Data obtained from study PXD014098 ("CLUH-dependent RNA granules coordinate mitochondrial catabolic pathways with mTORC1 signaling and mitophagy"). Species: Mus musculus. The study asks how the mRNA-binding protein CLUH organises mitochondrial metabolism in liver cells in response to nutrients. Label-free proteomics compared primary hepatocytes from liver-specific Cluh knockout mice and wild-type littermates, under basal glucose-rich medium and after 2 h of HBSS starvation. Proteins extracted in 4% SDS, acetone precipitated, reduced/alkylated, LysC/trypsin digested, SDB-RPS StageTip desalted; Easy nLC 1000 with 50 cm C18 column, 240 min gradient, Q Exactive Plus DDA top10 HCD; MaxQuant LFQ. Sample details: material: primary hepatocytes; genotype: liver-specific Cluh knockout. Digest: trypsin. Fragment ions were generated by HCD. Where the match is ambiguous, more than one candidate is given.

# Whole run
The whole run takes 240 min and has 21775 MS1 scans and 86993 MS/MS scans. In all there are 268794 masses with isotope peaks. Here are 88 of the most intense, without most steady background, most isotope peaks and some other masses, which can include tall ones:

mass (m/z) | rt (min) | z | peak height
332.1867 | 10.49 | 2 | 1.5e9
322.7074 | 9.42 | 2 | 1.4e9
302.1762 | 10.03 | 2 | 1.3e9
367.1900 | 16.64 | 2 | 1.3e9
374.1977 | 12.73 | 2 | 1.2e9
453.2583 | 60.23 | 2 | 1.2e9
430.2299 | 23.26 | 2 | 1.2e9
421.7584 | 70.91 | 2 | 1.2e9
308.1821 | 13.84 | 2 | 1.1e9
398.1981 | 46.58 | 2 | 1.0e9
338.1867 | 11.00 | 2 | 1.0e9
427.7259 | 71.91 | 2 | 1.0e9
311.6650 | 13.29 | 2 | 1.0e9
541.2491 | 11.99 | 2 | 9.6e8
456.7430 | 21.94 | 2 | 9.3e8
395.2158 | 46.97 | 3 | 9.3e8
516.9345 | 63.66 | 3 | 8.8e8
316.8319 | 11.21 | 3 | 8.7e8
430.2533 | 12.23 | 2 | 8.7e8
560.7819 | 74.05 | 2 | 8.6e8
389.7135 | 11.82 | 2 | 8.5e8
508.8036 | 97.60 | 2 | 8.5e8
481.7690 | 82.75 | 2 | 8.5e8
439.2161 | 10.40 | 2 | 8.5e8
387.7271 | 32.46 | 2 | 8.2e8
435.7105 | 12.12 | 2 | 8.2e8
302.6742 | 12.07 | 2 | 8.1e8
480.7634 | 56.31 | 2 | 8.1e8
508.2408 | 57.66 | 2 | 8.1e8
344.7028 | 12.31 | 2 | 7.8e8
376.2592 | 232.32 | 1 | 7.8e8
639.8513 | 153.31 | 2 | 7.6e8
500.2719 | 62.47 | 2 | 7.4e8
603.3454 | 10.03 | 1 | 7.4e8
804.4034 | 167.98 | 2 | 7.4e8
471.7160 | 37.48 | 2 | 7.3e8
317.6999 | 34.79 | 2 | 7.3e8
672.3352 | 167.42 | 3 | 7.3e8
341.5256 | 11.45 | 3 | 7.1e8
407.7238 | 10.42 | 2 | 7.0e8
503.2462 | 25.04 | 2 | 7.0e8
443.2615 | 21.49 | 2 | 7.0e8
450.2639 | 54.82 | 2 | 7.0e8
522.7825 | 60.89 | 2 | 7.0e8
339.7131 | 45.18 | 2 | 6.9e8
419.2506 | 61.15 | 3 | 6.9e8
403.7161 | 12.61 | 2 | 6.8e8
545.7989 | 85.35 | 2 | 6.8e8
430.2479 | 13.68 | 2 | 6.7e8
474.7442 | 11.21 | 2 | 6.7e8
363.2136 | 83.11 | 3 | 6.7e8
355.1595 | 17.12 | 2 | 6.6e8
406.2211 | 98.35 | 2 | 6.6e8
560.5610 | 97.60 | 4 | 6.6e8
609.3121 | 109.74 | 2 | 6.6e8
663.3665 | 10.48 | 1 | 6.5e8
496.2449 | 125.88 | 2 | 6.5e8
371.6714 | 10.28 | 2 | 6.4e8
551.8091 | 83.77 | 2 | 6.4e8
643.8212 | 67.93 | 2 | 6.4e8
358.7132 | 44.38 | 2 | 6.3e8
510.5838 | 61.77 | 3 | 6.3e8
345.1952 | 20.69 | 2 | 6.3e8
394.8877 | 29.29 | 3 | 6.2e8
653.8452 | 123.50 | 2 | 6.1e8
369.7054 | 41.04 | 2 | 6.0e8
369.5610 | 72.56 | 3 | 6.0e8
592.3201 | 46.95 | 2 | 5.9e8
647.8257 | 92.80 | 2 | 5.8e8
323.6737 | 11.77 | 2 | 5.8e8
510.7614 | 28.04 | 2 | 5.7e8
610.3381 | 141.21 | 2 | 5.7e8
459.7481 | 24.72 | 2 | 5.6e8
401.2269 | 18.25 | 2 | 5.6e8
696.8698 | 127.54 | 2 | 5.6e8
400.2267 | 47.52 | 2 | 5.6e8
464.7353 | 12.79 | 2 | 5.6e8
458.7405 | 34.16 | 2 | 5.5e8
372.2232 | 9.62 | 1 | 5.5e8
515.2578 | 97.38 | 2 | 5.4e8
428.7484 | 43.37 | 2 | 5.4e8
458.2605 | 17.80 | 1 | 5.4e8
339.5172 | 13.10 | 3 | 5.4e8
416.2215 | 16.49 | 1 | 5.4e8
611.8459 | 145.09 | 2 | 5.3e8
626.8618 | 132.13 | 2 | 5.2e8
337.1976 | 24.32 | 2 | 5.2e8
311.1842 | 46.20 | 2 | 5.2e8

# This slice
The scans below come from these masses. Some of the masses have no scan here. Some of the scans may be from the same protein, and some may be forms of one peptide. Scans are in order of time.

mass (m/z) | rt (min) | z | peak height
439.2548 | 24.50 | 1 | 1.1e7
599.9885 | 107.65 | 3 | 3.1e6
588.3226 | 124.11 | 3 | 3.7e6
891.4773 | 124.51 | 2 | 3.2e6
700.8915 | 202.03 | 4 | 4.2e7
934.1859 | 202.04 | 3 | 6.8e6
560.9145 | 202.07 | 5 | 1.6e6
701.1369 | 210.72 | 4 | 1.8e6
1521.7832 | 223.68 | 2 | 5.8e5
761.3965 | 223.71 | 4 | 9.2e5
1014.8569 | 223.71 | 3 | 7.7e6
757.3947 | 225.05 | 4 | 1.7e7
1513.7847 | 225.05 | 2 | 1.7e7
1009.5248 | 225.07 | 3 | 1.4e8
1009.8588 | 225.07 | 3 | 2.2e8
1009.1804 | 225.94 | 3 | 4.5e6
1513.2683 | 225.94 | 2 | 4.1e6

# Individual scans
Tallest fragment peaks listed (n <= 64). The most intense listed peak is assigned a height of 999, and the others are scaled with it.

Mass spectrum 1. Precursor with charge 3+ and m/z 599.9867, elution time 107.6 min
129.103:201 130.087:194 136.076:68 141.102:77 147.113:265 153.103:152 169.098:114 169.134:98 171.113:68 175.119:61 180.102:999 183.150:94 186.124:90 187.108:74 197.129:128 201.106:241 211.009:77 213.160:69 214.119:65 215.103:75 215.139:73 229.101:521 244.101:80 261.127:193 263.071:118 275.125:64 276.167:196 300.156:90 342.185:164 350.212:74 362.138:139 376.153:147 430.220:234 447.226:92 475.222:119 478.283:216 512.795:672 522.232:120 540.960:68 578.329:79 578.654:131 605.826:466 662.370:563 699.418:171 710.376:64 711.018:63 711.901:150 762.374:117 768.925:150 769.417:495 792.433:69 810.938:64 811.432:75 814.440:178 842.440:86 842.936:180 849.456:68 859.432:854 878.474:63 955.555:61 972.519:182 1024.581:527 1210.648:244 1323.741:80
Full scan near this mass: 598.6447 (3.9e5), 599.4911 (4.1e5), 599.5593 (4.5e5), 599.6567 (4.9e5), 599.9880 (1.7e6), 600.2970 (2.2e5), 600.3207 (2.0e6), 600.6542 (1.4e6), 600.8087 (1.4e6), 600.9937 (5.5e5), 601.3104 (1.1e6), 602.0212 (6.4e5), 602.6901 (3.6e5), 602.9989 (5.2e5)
Peaks accounted for: 147.113 [y1 +K], 699.418 [y6], 350.212 [y6++], 814.440 [y7 +D], 1024.581 [y9 +PI], 512.795 [y9++], 1210.648 [y11 +GE], 605.826 [y11++], 1323.741 [y12 +I], 662.370 [y12++], 711.901 [y13++ +V], 769.417 [y14++ +N(+0.98)], 842.936 [y15++ +M(+15.99)], 261.127 [b2 +IM(+15.99)], 376.153 [b3 +N(+0.98)], 475.222 [b4 +V], 129.103 [y1-H2O], 130.087 [y1-NH3], 810.938 [y15-CH4SO++], 197.129 [b2-CH4SO], 710.376 [b7-CH4SO], 447.226 [a4], 578.654 [precursor-CH4SO+++], 171.113 [internal IG], 187.108 [internal N(+0.98)V-CO], 213.160 [internal VI], 215.103 [internal N(+0.98)V], 263.071 [internal M(+15.99)N(+0.98)], 300.156 [internal IGE], 362.138 [internal M(+15.99)N(+0.98)V], 811.432 [y15-CH4SO++ 13C]
Best candidate: IM(+15.99)N(+0.98)VIGEPIDERGPIK
Chance of being right: 99%

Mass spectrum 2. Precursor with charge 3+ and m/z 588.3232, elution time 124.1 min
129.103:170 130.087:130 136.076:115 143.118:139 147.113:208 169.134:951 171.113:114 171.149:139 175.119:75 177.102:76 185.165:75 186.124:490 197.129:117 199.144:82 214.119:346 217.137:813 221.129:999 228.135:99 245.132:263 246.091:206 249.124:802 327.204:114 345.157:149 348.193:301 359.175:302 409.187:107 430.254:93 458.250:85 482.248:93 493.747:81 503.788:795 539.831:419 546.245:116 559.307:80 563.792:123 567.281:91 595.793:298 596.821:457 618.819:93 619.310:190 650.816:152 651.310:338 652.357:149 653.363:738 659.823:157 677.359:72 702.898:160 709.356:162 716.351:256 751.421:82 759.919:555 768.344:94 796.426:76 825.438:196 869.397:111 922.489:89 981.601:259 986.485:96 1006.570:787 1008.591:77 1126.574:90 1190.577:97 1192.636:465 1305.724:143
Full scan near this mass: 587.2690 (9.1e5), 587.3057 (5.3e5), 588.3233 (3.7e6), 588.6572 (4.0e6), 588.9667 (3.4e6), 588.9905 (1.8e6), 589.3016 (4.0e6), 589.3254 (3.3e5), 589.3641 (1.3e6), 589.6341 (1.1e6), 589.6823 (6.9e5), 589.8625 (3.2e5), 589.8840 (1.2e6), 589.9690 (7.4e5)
Peaks accounted for: 147.113 [y1 +K], 796.426 [y7], 1006.570 [y9 +PI], 503.788 [y9++], 1192.636 [y11 +GE], 596.821 [y11++], 1305.724 [y12 +I], 653.363 [y12++], 702.898 [y13++ +V], 759.919 [y14++ +N], 825.438 [y15++ +M], 245.132 [b2 +IM], 359.175 [b3 +N], 129.103 [y1-H2O], 130.087 [y1-NH3], 559.307 [y10-H2O++], 217.137 [a2], 327.204 [internal NVI], 345.157 [internal MNV]
Best candidate: IMNVIGEPID(-18.01)ERGPIK
Chance of being right: 65%
Other possibilities: IMNVIGEPIDE(-18.01)RGPIK (20%)

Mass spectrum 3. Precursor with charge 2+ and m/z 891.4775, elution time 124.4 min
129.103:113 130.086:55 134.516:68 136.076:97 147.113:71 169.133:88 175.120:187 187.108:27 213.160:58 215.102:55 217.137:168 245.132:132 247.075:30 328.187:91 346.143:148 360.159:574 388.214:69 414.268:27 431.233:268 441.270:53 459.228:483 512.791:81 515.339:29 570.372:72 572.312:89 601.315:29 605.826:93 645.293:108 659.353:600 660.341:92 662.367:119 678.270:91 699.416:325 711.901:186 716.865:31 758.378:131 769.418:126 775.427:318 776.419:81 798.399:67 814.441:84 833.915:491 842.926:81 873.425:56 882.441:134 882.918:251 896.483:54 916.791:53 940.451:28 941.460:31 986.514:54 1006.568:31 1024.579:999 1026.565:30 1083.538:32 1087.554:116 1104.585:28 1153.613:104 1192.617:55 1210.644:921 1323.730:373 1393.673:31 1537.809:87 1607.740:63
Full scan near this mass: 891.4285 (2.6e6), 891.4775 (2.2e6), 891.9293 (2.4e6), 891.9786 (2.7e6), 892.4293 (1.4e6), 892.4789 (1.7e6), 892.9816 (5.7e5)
Against scan 1, this peptide measures about 16.00 Da lighter. Shared peaks include that scan's y9, y9++, y11, y11++, y12, y12++, y13++ and y14++. Moved by the same mass: scan 1's b2 to 245.132, b3 to 360.159, b4 to 459.228.
Peaks accounted for: 147.113 [y1 +K], 414.268 [y4 +GPI], 570.372 [y5 +R], 699.416 [y6 +E], 814.441 [y7 +D], 1024.579 [y9 +PI], 512.791 [y9++], 1153.613 [y10 +E], 1210.644 [y11 +G], 605.826 [y11++], 1323.730 [y12 +I], 662.367 [y12++], 711.901 [y13++ +V], 1537.809 [y14 +N(+0.98)], 769.418 [y14++], 245.132 [b2 +IM], 360.159 [b3 +N(+0.98)], 459.228 [b4 +V], 572.312 [b5 +I], 758.378 [b7 +GE], 1083.538 [b10 +PID], 129.103 [y1-H2O], 130.086 [y1-NH3], 1006.568 [y9-H2O], 217.137 [a2], 431.233 [a4], 187.108 [internal N(+0.98)V-CO], 213.160 [internal VI], 215.102 [internal N(+0.98)V], 247.075 [internal MN(+0.98)], 328.187 [internal N(+0.98)VI], 346.143 [internal MN(+0.98)V]
Best candidate: IMN(+0.98)VIGEPIDERGPIK
Chance of being right: 99%

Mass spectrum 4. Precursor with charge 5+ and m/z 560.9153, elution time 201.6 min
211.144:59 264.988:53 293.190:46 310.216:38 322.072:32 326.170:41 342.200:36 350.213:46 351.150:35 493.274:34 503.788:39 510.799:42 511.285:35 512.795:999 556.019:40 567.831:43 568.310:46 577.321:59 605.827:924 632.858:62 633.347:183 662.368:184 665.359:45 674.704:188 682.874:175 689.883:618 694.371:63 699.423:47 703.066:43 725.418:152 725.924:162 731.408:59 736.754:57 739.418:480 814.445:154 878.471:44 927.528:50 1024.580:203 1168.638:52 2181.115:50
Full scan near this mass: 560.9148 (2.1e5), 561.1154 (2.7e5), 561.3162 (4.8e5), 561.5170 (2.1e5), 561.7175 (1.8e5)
Against scan 3, the neutral mass is about 1018.60 Da heavier. Recurring here: scan 3's y6, y7, y9, y9++, y11++ and y12++.
Peaks accounted for: 699.423 [y6], 350.213 [y6++], 814.445 [y7 +D], 927.528 [y8 +I], 1024.580 [y9 +P], 512.795 [y9++], 342.200 [y9+++], 577.321 [y10++ +E], 605.827 [y11++ +G], 662.368 [y12++ +I], 665.359 [y18+++], 703.066 [y19+++ +L], 736.754 [y20+++ +T], 211.144 [b2 +IP], 310.216 [b3 +V], 694.371 [b7], 510.799 [b10++ +LGR], 632.858 [b12++ +IM], 689.883 [b13++ +N], 739.418 [b14++ +V], 503.788 [y9-H2O++], 568.310 [y10-H2O++], 326.170 [internal PID]
Best candidate: IPVGPETLGRIMNVIGEPIDERGPIK
Chance of being right: 99%

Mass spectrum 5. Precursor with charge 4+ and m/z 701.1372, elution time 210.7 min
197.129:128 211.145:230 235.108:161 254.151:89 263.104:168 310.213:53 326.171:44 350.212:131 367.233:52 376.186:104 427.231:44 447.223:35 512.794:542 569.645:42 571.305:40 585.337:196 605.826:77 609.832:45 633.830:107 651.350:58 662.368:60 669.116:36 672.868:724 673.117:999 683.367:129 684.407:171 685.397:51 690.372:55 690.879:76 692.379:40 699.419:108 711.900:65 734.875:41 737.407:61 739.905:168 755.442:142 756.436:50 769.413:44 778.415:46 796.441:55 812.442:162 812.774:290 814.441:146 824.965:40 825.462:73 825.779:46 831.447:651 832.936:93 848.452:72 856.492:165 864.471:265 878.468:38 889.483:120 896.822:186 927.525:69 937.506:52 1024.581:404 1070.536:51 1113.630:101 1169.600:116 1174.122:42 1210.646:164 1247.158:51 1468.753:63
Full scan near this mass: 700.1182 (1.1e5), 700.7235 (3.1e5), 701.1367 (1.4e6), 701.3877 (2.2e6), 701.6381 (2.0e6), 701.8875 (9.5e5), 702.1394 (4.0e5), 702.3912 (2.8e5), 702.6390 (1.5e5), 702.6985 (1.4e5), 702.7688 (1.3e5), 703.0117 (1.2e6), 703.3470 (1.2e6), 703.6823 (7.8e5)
Relative to scan 4, the neutral mass is about 0.98 Da heavier. Shared peaks include scan 4's y6, y6++, y7, y8, y9, y9++, y11++ and y12++. Shifted by that mass, divided by the ion's charge: scan 4's b13++ to 690.372, b14++ to 739.905.
Peaks accounted for: 699.419 [y6], 350.212 [y6++], 814.441 [y7 +D], 927.525 [y8 +I], 1024.581 [y9 +P], 512.794 [y9++], 1210.646 [y11 +GE], 605.826 [y11++], 662.368 [y12++ +I], 711.900 [y13++ +V], 769.413 [y14++ +N(+0.98)], 812.442 [y22+++], 831.447 [y23+++ +G], 896.822 [y25+++ +PV], 672.868 [y25++++], 211.145 [b2 +IP], 310.213 [b3 +V], 367.233 [b4 +G], 690.372 [b13++], 739.905 [b14++ +V], 796.441 [b15++ +I], 824.965 [b16++ +G], 889.483 [b17++ +E], 197.129 [internal PV], 254.151 [internal PVG], 326.171 [internal PID], 673.117 [y25++++ 13C], 690.879 [b13++ 13C], 812.774 [y22+++ 13C], 825.462 [b16++ 13C]
Best candidate: IPVGPETLGRIMN(+0.98)VIGEPIDERGPIK
Chance of being right: 98%

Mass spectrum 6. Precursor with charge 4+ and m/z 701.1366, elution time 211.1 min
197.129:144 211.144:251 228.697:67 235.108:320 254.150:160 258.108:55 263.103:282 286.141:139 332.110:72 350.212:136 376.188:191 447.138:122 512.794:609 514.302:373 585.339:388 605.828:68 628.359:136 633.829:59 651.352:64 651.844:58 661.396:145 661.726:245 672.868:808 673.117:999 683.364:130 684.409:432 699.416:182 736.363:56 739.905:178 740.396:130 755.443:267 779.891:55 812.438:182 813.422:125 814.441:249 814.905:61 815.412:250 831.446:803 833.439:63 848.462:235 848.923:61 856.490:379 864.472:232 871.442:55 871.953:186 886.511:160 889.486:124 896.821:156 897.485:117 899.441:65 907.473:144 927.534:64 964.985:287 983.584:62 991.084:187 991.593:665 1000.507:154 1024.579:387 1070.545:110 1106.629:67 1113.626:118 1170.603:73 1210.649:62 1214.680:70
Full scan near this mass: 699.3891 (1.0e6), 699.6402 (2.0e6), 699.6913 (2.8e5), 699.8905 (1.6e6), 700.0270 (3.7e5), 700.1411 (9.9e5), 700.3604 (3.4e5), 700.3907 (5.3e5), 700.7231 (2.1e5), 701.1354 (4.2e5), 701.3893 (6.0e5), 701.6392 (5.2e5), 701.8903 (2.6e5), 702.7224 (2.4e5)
The same precursor as scan 5 and at about the same time. Shared peaks include that scan's y9, y9++, y11, y11++, y22+++, y23+++, y25+++ and y25++++.
Peaks accounted for: 699.416 [y6], 350.212 [y6++], 814.441 [y7 +D], 927.534 [y8 +I], 1024.579 [y9 +P], 512.794 [y9++], 1210.649 [y11 +GE], 605.828 [y11++], 812.438 [y22+++], 831.446 [y23+++ +G], 896.821 [y25+++ +PV], 672.868 [y25++++], 211.144 [b2 +IP], 739.905 [b14++], 889.486 [b17++ +IGE], 254.150 [internal PVG], 673.117 [y25++++ 13C]
Best candidate: IPVGPETLGRIMN(+0.98)VIGEPIDERGPIK
Chance of being right: 70%

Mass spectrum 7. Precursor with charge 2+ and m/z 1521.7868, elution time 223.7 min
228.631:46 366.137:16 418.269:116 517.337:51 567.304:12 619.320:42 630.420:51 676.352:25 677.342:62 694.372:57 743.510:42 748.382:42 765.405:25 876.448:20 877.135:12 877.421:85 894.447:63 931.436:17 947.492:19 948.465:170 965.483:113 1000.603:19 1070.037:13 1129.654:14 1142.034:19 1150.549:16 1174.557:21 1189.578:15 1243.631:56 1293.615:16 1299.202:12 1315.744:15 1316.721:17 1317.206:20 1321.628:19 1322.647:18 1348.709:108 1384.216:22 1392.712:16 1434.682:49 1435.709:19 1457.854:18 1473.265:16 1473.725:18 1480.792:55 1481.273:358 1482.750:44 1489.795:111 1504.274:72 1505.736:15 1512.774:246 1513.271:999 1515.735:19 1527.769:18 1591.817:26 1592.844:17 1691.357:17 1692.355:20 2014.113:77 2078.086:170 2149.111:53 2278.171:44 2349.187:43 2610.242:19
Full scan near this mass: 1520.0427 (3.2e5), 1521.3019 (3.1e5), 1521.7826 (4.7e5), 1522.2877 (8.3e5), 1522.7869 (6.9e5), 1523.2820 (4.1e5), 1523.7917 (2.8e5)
Peaks accounted for: 418.269 [y4], 517.337 [y5 +V], 630.420 [y6 +L], 743.510 [y7 +I], 1000.603 [y9 +QE], 1129.654 [y10 +E], 1315.744 [y12 +SV], 1591.817 [y14 +EM(+15.99)], 2078.086 [y18], 2149.111 [y19 +A], 2278.171 [y20 +E], 2349.187 [y21 +A], 1243.631 [y22++ +H], 1348.709 [y24++ +PI], 1384.216 [y25++ +A], 694.372 [b6], 765.405 [b7 +A], 894.447 [b8 +E], 965.483 [b9 +A], 1150.549 [b20++], 676.352 [b6-H2O], 677.342 [b6-NH3], 748.382 [b7-NH3], 876.448 [b8-H2O], 877.421 [b8-NH3], 948.465 [b9-NH3], 1174.557 [b11-NH3], 1321.628 [b12-NH3], 1434.682 [b13-NH3], 1142.034 [b20-NH3++], 1512.774 [precursor-H2O++], 1513.271 [precursor-NH3++], 619.320 [internal PIHAEA]
Best candidate: QFAPIHAEAPEFIEM(+15.99)SVEQEILVTGIK
Chance of being right: 99%

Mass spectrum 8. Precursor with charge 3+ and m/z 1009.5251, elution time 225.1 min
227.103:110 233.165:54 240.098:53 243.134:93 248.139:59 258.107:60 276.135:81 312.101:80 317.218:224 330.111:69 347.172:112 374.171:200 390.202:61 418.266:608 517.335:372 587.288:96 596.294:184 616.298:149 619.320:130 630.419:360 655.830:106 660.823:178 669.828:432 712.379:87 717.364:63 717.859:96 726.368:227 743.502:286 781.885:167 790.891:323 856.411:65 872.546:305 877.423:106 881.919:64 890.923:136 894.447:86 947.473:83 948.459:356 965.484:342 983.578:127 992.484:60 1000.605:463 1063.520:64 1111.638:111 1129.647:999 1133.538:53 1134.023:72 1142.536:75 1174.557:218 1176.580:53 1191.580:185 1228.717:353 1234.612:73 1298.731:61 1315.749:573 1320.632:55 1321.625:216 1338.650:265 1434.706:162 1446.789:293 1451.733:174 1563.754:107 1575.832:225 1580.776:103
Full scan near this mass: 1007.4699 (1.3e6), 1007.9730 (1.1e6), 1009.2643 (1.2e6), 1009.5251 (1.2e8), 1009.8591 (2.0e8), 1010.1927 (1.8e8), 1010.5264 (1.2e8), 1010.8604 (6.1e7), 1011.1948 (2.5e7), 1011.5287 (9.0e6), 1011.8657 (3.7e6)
Compared with scan 7, the neutral mass is about 16.01 Da lighter. Shared peaks include that scan's b9, y4, y5, y6, y7, y9, y10 and y12. Moved by the same mass, divided by the ion's charge: that scan's b20++ to 1142.536, y14 to 1575.832.
Peaks accounted for: 317.218 [y3 +GIK], 418.266 [y4 +T], 517.335 [y5 +V], 630.419 [y6 +L], 743.502 [y7 +I], 872.546 [y8 +E], 1000.605 [y9 +Q], 1129.647 [y10 +E], 1228.717 [y11 +V], 1315.749 [y12 +S], 1446.789 [y13 +M], 1575.832 [y14 +E], 276.135 [b2 +QF], 347.172 [b3 +A], 894.447 [b8], 965.484 [b9 +A], 1191.580 [b11 +PE], 596.294 [b11++], 1338.650 [b12 +F], 669.828 [b12++], 1451.733 [b13 +I], 726.368 [b13++], 1580.776 [b14 +E], 790.891 [b14++], 856.411 [b15++ +M], 1142.536 [b20++], 983.578 [y9-NH3], 1111.638 [y10-H2O], 1298.731 [y12-NH3], 877.423 [b8-NH3], 947.473 [b9-H2O], 948.459 [b9-NH3], 1174.557 [b11-NH3], 587.288 [b11-H2O++], 1320.632 [b12-H2O], 1321.625 [b12-NH3], 660.823 [b12-H2O++], 1434.706 [b13-NH3], 717.364 [b13-H2O++], 717.859 [b13-NH3++], 1563.754 [b14-NH3], 781.885 [b14-H2O++], 890.923 [b16-H2O++], 1133.538 [b20-H2O++], 1134.023 [b20-NH3++], 248.139 [a2], 227.103 [internal PE], 240.098 [internal EQ-H2O], 243.134 [internal IE], 258.107 [internal EQ], 374.171 [internal PEF], 390.202 [internal EFI], 616.298 [internal PEFIE], 619.320 [internal PIHAEA]
Best candidate: QFAPIHAEAPEFIEMSVEQEILVTGIK
Chance of being right: 99%

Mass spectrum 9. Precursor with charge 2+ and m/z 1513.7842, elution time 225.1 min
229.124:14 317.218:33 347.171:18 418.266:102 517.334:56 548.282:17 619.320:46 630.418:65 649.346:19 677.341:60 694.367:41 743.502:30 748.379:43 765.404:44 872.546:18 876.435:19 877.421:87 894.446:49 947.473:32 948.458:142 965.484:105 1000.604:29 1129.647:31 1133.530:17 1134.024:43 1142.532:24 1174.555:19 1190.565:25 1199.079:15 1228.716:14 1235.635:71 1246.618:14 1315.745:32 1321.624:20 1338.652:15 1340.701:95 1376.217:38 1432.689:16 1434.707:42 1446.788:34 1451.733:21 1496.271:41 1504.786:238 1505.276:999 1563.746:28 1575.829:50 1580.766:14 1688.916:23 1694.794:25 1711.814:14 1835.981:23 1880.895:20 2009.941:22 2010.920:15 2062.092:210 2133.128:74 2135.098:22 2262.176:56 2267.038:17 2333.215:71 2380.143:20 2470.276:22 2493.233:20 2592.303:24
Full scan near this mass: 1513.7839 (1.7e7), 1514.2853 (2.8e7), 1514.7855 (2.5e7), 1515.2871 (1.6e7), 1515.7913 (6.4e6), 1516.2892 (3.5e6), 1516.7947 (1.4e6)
Same neutral mass as scan 8, at another charge and at about the same time. The peaks in common include scan 8's y7, y8, y9, y10, y11, y12, y13 and y14.
Peaks accounted for: 317.218 [y3 +GIK], 418.266 [y4 +T], 517.334 [y5 +V], 630.418 [y6 +L], 743.502 [y7 +I], 872.546 [y8 +E], 1000.604 [y9 +Q], 1129.647 [y10 +E], 1228.716 [y11 +V], 1315.745 [y12 +S], 1446.788 [y13 +M], 1575.829 [y14 +E], 1688.916 [y15 +I], 1835.981 [y16 +F], 2062.092 [y18 +PE], 2133.128 [y19 +A], 2262.176 [y20 +E], 1235.635 [y22++ +HA], 1340.701 [y24++ +PI], 1376.217 [y25++ +A], 347.171 [b3 +QFA], 694.367 [b6 +PIH], 765.404 [b7 +A], 894.446 [b8 +E], 965.484 [b9 +A], 1338.652 [b12 +PEF], 1451.733 [b13 +I], 1580.766 [b14 +E], 1711.814 [b15 +M], 1142.532 [b20++], 1199.079 [b21++ +I], 677.341 [b6-NH3], 748.379 [b7-NH3], 876.435 [b8-H2O], 877.421 [b8-NH3], 947.473 [b9-H2O], 948.458 [b9-NH3], 1174.555 [b11-NH3], 1321.624 [b12-NH3], 1434.707 [b13-NH3], 1563.746 [b14-NH3], 1694.794 [b15-NH3], 1880.895 [b17-NH3], 2009.941 [b18-NH3], 2267.038 [b20-NH3], 1133.530 [b20-H2O++], 1134.024 [b20-NH3++], 1190.565 [b21-NH3++], 1246.618 [b22-H2O++], 1504.786 [precursor-H2O++], 1505.276 [precursor-NH3++], 548.282 [internal PIHAE], 619.320 [internal PIHAEA]
Best candidate: QFAPIHAEAPEFIEMSVEQEILVTGIK
Chance of being right: 99%

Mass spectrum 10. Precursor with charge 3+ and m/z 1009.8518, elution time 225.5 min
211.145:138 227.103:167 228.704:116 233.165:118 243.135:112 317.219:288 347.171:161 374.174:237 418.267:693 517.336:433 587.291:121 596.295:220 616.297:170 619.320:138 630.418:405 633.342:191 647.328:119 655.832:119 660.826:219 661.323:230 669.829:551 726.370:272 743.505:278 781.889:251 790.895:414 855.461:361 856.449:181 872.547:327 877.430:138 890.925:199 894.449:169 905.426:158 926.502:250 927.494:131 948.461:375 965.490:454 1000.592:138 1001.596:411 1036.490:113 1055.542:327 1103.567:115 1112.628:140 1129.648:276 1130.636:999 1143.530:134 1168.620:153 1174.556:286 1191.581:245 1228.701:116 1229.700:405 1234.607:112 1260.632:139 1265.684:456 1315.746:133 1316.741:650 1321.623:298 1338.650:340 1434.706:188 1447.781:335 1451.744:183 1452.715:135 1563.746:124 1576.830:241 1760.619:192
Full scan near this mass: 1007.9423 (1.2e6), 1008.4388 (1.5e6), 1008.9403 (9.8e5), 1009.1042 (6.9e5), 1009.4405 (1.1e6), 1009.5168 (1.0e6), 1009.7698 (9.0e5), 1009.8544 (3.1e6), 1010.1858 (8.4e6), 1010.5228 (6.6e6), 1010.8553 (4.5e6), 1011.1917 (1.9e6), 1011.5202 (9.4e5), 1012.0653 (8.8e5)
Compared with scan 9, this peptide measures about 0.98 Da heavier. Shared peaks include scan 9's b12, b13, y3, y4, y5, y6, y7 and y8. Moved by the same mass: that scan's y9 to 1001.596, y10 to 1130.636, y11 to 1229.700, y12 to 1316.741, y13 to 1447.781.
Peaks accounted for: 317.219 [y3 +GIK], 418.267 [y4 +T], 517.336 [y5 +V], 630.418 [y6 +L], 743.505 [y7 +I], 872.547 [y8 +E], 1001.596 [y9 +Q(+0.98)], 1130.636 [y10 +E], 1229.700 [y11 +V], 1316.741 [y12 +S], 1447.781 [y13 +M], 1576.830 [y14 +E], 347.171 [b3 +QFA], 894.449 [b8], 965.490 [b9 +A], 1191.581 [b11 +PE], 596.295 [b11++], 1338.650 [b12 +F], 669.829 [b12++], 1451.744 [b13 +I], 726.370 [b13++], 790.895 [b14++ +E], 1112.628 [y10-H2O], 877.430 [b8-NH3], 948.461 [b9-NH3], 1174.556 [b11-NH3], 587.291 [b11-H2O++], 1321.623 [b12-NH3], 660.826 [b12-H2O++], 661.323 [b12-NH3++], 1434.706 [b13-NH3], 1563.746 [b14-NH3], 781.889 [b14-H2O++], 890.925 [b16-H2O++], 211.145 [internal PI], 227.103 [internal PE], 243.135 [internal IE], 374.174 [internal PEF], 616.297 [internal PEFIE], 619.320 [internal PIHAEA]
Best candidate: QFAPIHAEAPEFIEMSVEQ(+0.98)EILVTGIK
Chance of being right: 98%

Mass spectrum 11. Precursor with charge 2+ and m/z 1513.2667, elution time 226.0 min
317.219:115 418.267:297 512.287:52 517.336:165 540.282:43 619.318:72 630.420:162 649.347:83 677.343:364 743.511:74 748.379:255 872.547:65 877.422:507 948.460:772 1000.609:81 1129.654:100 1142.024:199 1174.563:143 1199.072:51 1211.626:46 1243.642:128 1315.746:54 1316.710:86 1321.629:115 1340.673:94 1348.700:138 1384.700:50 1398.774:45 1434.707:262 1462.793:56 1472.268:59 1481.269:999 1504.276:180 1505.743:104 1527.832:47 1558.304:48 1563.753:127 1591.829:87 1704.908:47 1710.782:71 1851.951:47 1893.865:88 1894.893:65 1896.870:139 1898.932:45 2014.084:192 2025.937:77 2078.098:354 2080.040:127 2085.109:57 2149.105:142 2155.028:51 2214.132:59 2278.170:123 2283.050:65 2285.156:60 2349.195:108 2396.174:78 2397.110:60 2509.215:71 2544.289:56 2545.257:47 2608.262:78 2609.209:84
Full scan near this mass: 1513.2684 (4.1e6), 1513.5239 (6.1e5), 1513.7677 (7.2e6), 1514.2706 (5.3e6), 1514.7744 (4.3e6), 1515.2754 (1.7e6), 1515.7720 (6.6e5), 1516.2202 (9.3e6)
Relative to scan 7, the neutral mass is about 17.04 Da lighter. The peaks in common include scan 7's y12, y14, y18, y19, y20, y21, y22++ and y24++. Shifted by that mass, divided by the ion's charge: that scan's b6 to 677.343, b7 to 748.379, b8 to 877.422, b9 to 948.460, b20++ to 1142.024.
Peaks accounted for: 317.219 [y3 +GIK], 418.267 [y4 +T], 517.336 [y5 +V], 630.420 [y6 +L], 743.511 [y7 +I], 872.547 [y8 +E], 1000.609 [y9 +Q], 1129.654 [y10 +E], 1315.746 [y12 +SV], 1462.793 [y13 +M(+15.99)], 1591.829 [y14 +E], 1704.908 [y15 +I], 1851.951 [y16 +F], 2078.098 [y18 +PE], 2149.105 [y19 +A], 2278.170 [y20 +E], 2349.195 [y21 +A], 1243.642 [y22++ +H], 1348.700 [y24++ +PI], 540.282 [b5], 677.343 [b6 +H], 748.379 [b7 +A], 877.422 [b8 +E], 948.460 [b9 +A], 1174.563 [b11 +PE], 1321.629 [b12 +F], 1434.707 [b13 +I], 1563.753 [b14 +E], 1710.782 [b15 +M(+15.99)], 1896.870 [b17 +SV], 2025.937 [b18 +E], 2283.050 [b20 +QE], 1142.024 [b20++], 2509.215 [b22 +IL], 2608.262 [b23 +V], 1527.832 [y14-CH4SO], 2014.084 [y18-CH4SO], 2085.109 [y19-CH4SO], 1211.626 [y22-CH4SO++], 2544.289 [b23-CH4SO], 512.287 [a5], 649.347 [a6], 1481.269 [precursor-CH4SO++], 1504.276 [precursor-H2O++], 619.318 [internal PIHAEA]
Best candidate: (-17.03)-QFAPIHAEAPEFIEM(+15.99)SVEQEILVTGIK
Chance of being right: 99%

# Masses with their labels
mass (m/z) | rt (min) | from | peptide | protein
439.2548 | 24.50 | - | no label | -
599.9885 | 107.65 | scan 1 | IM(+15.99)N(+0.98)VIGEPIDERGPIK | Atp5f1b
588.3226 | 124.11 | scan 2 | IMNVIGEPID(-18.01)ERGPIK (site uncertain) | Atp5f1b
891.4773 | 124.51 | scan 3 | IMN(+0.98)VIGEPIDERGPIK | Atp5f1b
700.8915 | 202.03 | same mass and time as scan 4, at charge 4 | IPVGPETLGRIMNVIGEPIDERGPIK | Atp5f1b
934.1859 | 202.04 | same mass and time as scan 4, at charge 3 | IPVGPETLGRIMNVIGEPIDERGPIK | Atp5f1b
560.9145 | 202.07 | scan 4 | IPVGPETLGRIMNVIGEPIDERGPIK | Atp5f1b
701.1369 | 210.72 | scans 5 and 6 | IPVGPETLGRIMN(+0.98)VIGEPIDERGPIK | Atp5f1b
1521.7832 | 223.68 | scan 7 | QFAPIHAEAPEFIEM(+15.99)SVEQEILVTGIK | Atp5f1b
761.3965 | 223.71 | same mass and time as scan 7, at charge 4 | QFAPIHAEAPEFIEM(+15.99)SVEQEILVTGIK | Atp5f1b
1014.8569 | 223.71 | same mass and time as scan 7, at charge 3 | QFAPIHAEAPEFIEM(+15.99)SVEQEILVTGIK | Atp5f1b
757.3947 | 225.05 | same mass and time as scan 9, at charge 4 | QFAPIHAEAPEFIEMSVEQEILVTGIK | Atp5f1b
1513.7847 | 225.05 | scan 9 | QFAPIHAEAPEFIEMSVEQEILVTGIK | Atp5f1b
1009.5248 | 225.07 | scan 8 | QFAPIHAEAPEFIEMSVEQEILVTGIK | Atp5f1b
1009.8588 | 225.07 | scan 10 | QFAPIHAEAPEFIEMSVEQ(+0.98)EILVTGIK | Atp5f1b
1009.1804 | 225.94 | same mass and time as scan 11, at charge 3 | (-17.03)-QFAPIHAEAPEFIEM(+15.99)SVEQEILVTGIK | Atp5f1b
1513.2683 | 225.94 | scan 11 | (-17.03)-QFAPIHAEAPEFIEM(+15.99)SVEQEILVTGIK | Atp5f1b

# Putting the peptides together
- Scans 1, 2, 3, 4, 5, 7, 8, 9, 10 and 11: 3 peptides of ATP synthase F(1) complex catalytic subunit beta, mitochondrial (Atp5f1b, P56480). These scans cover residues 134-159 and 162-188 of its 529 residues. Scan 6 may belong here too.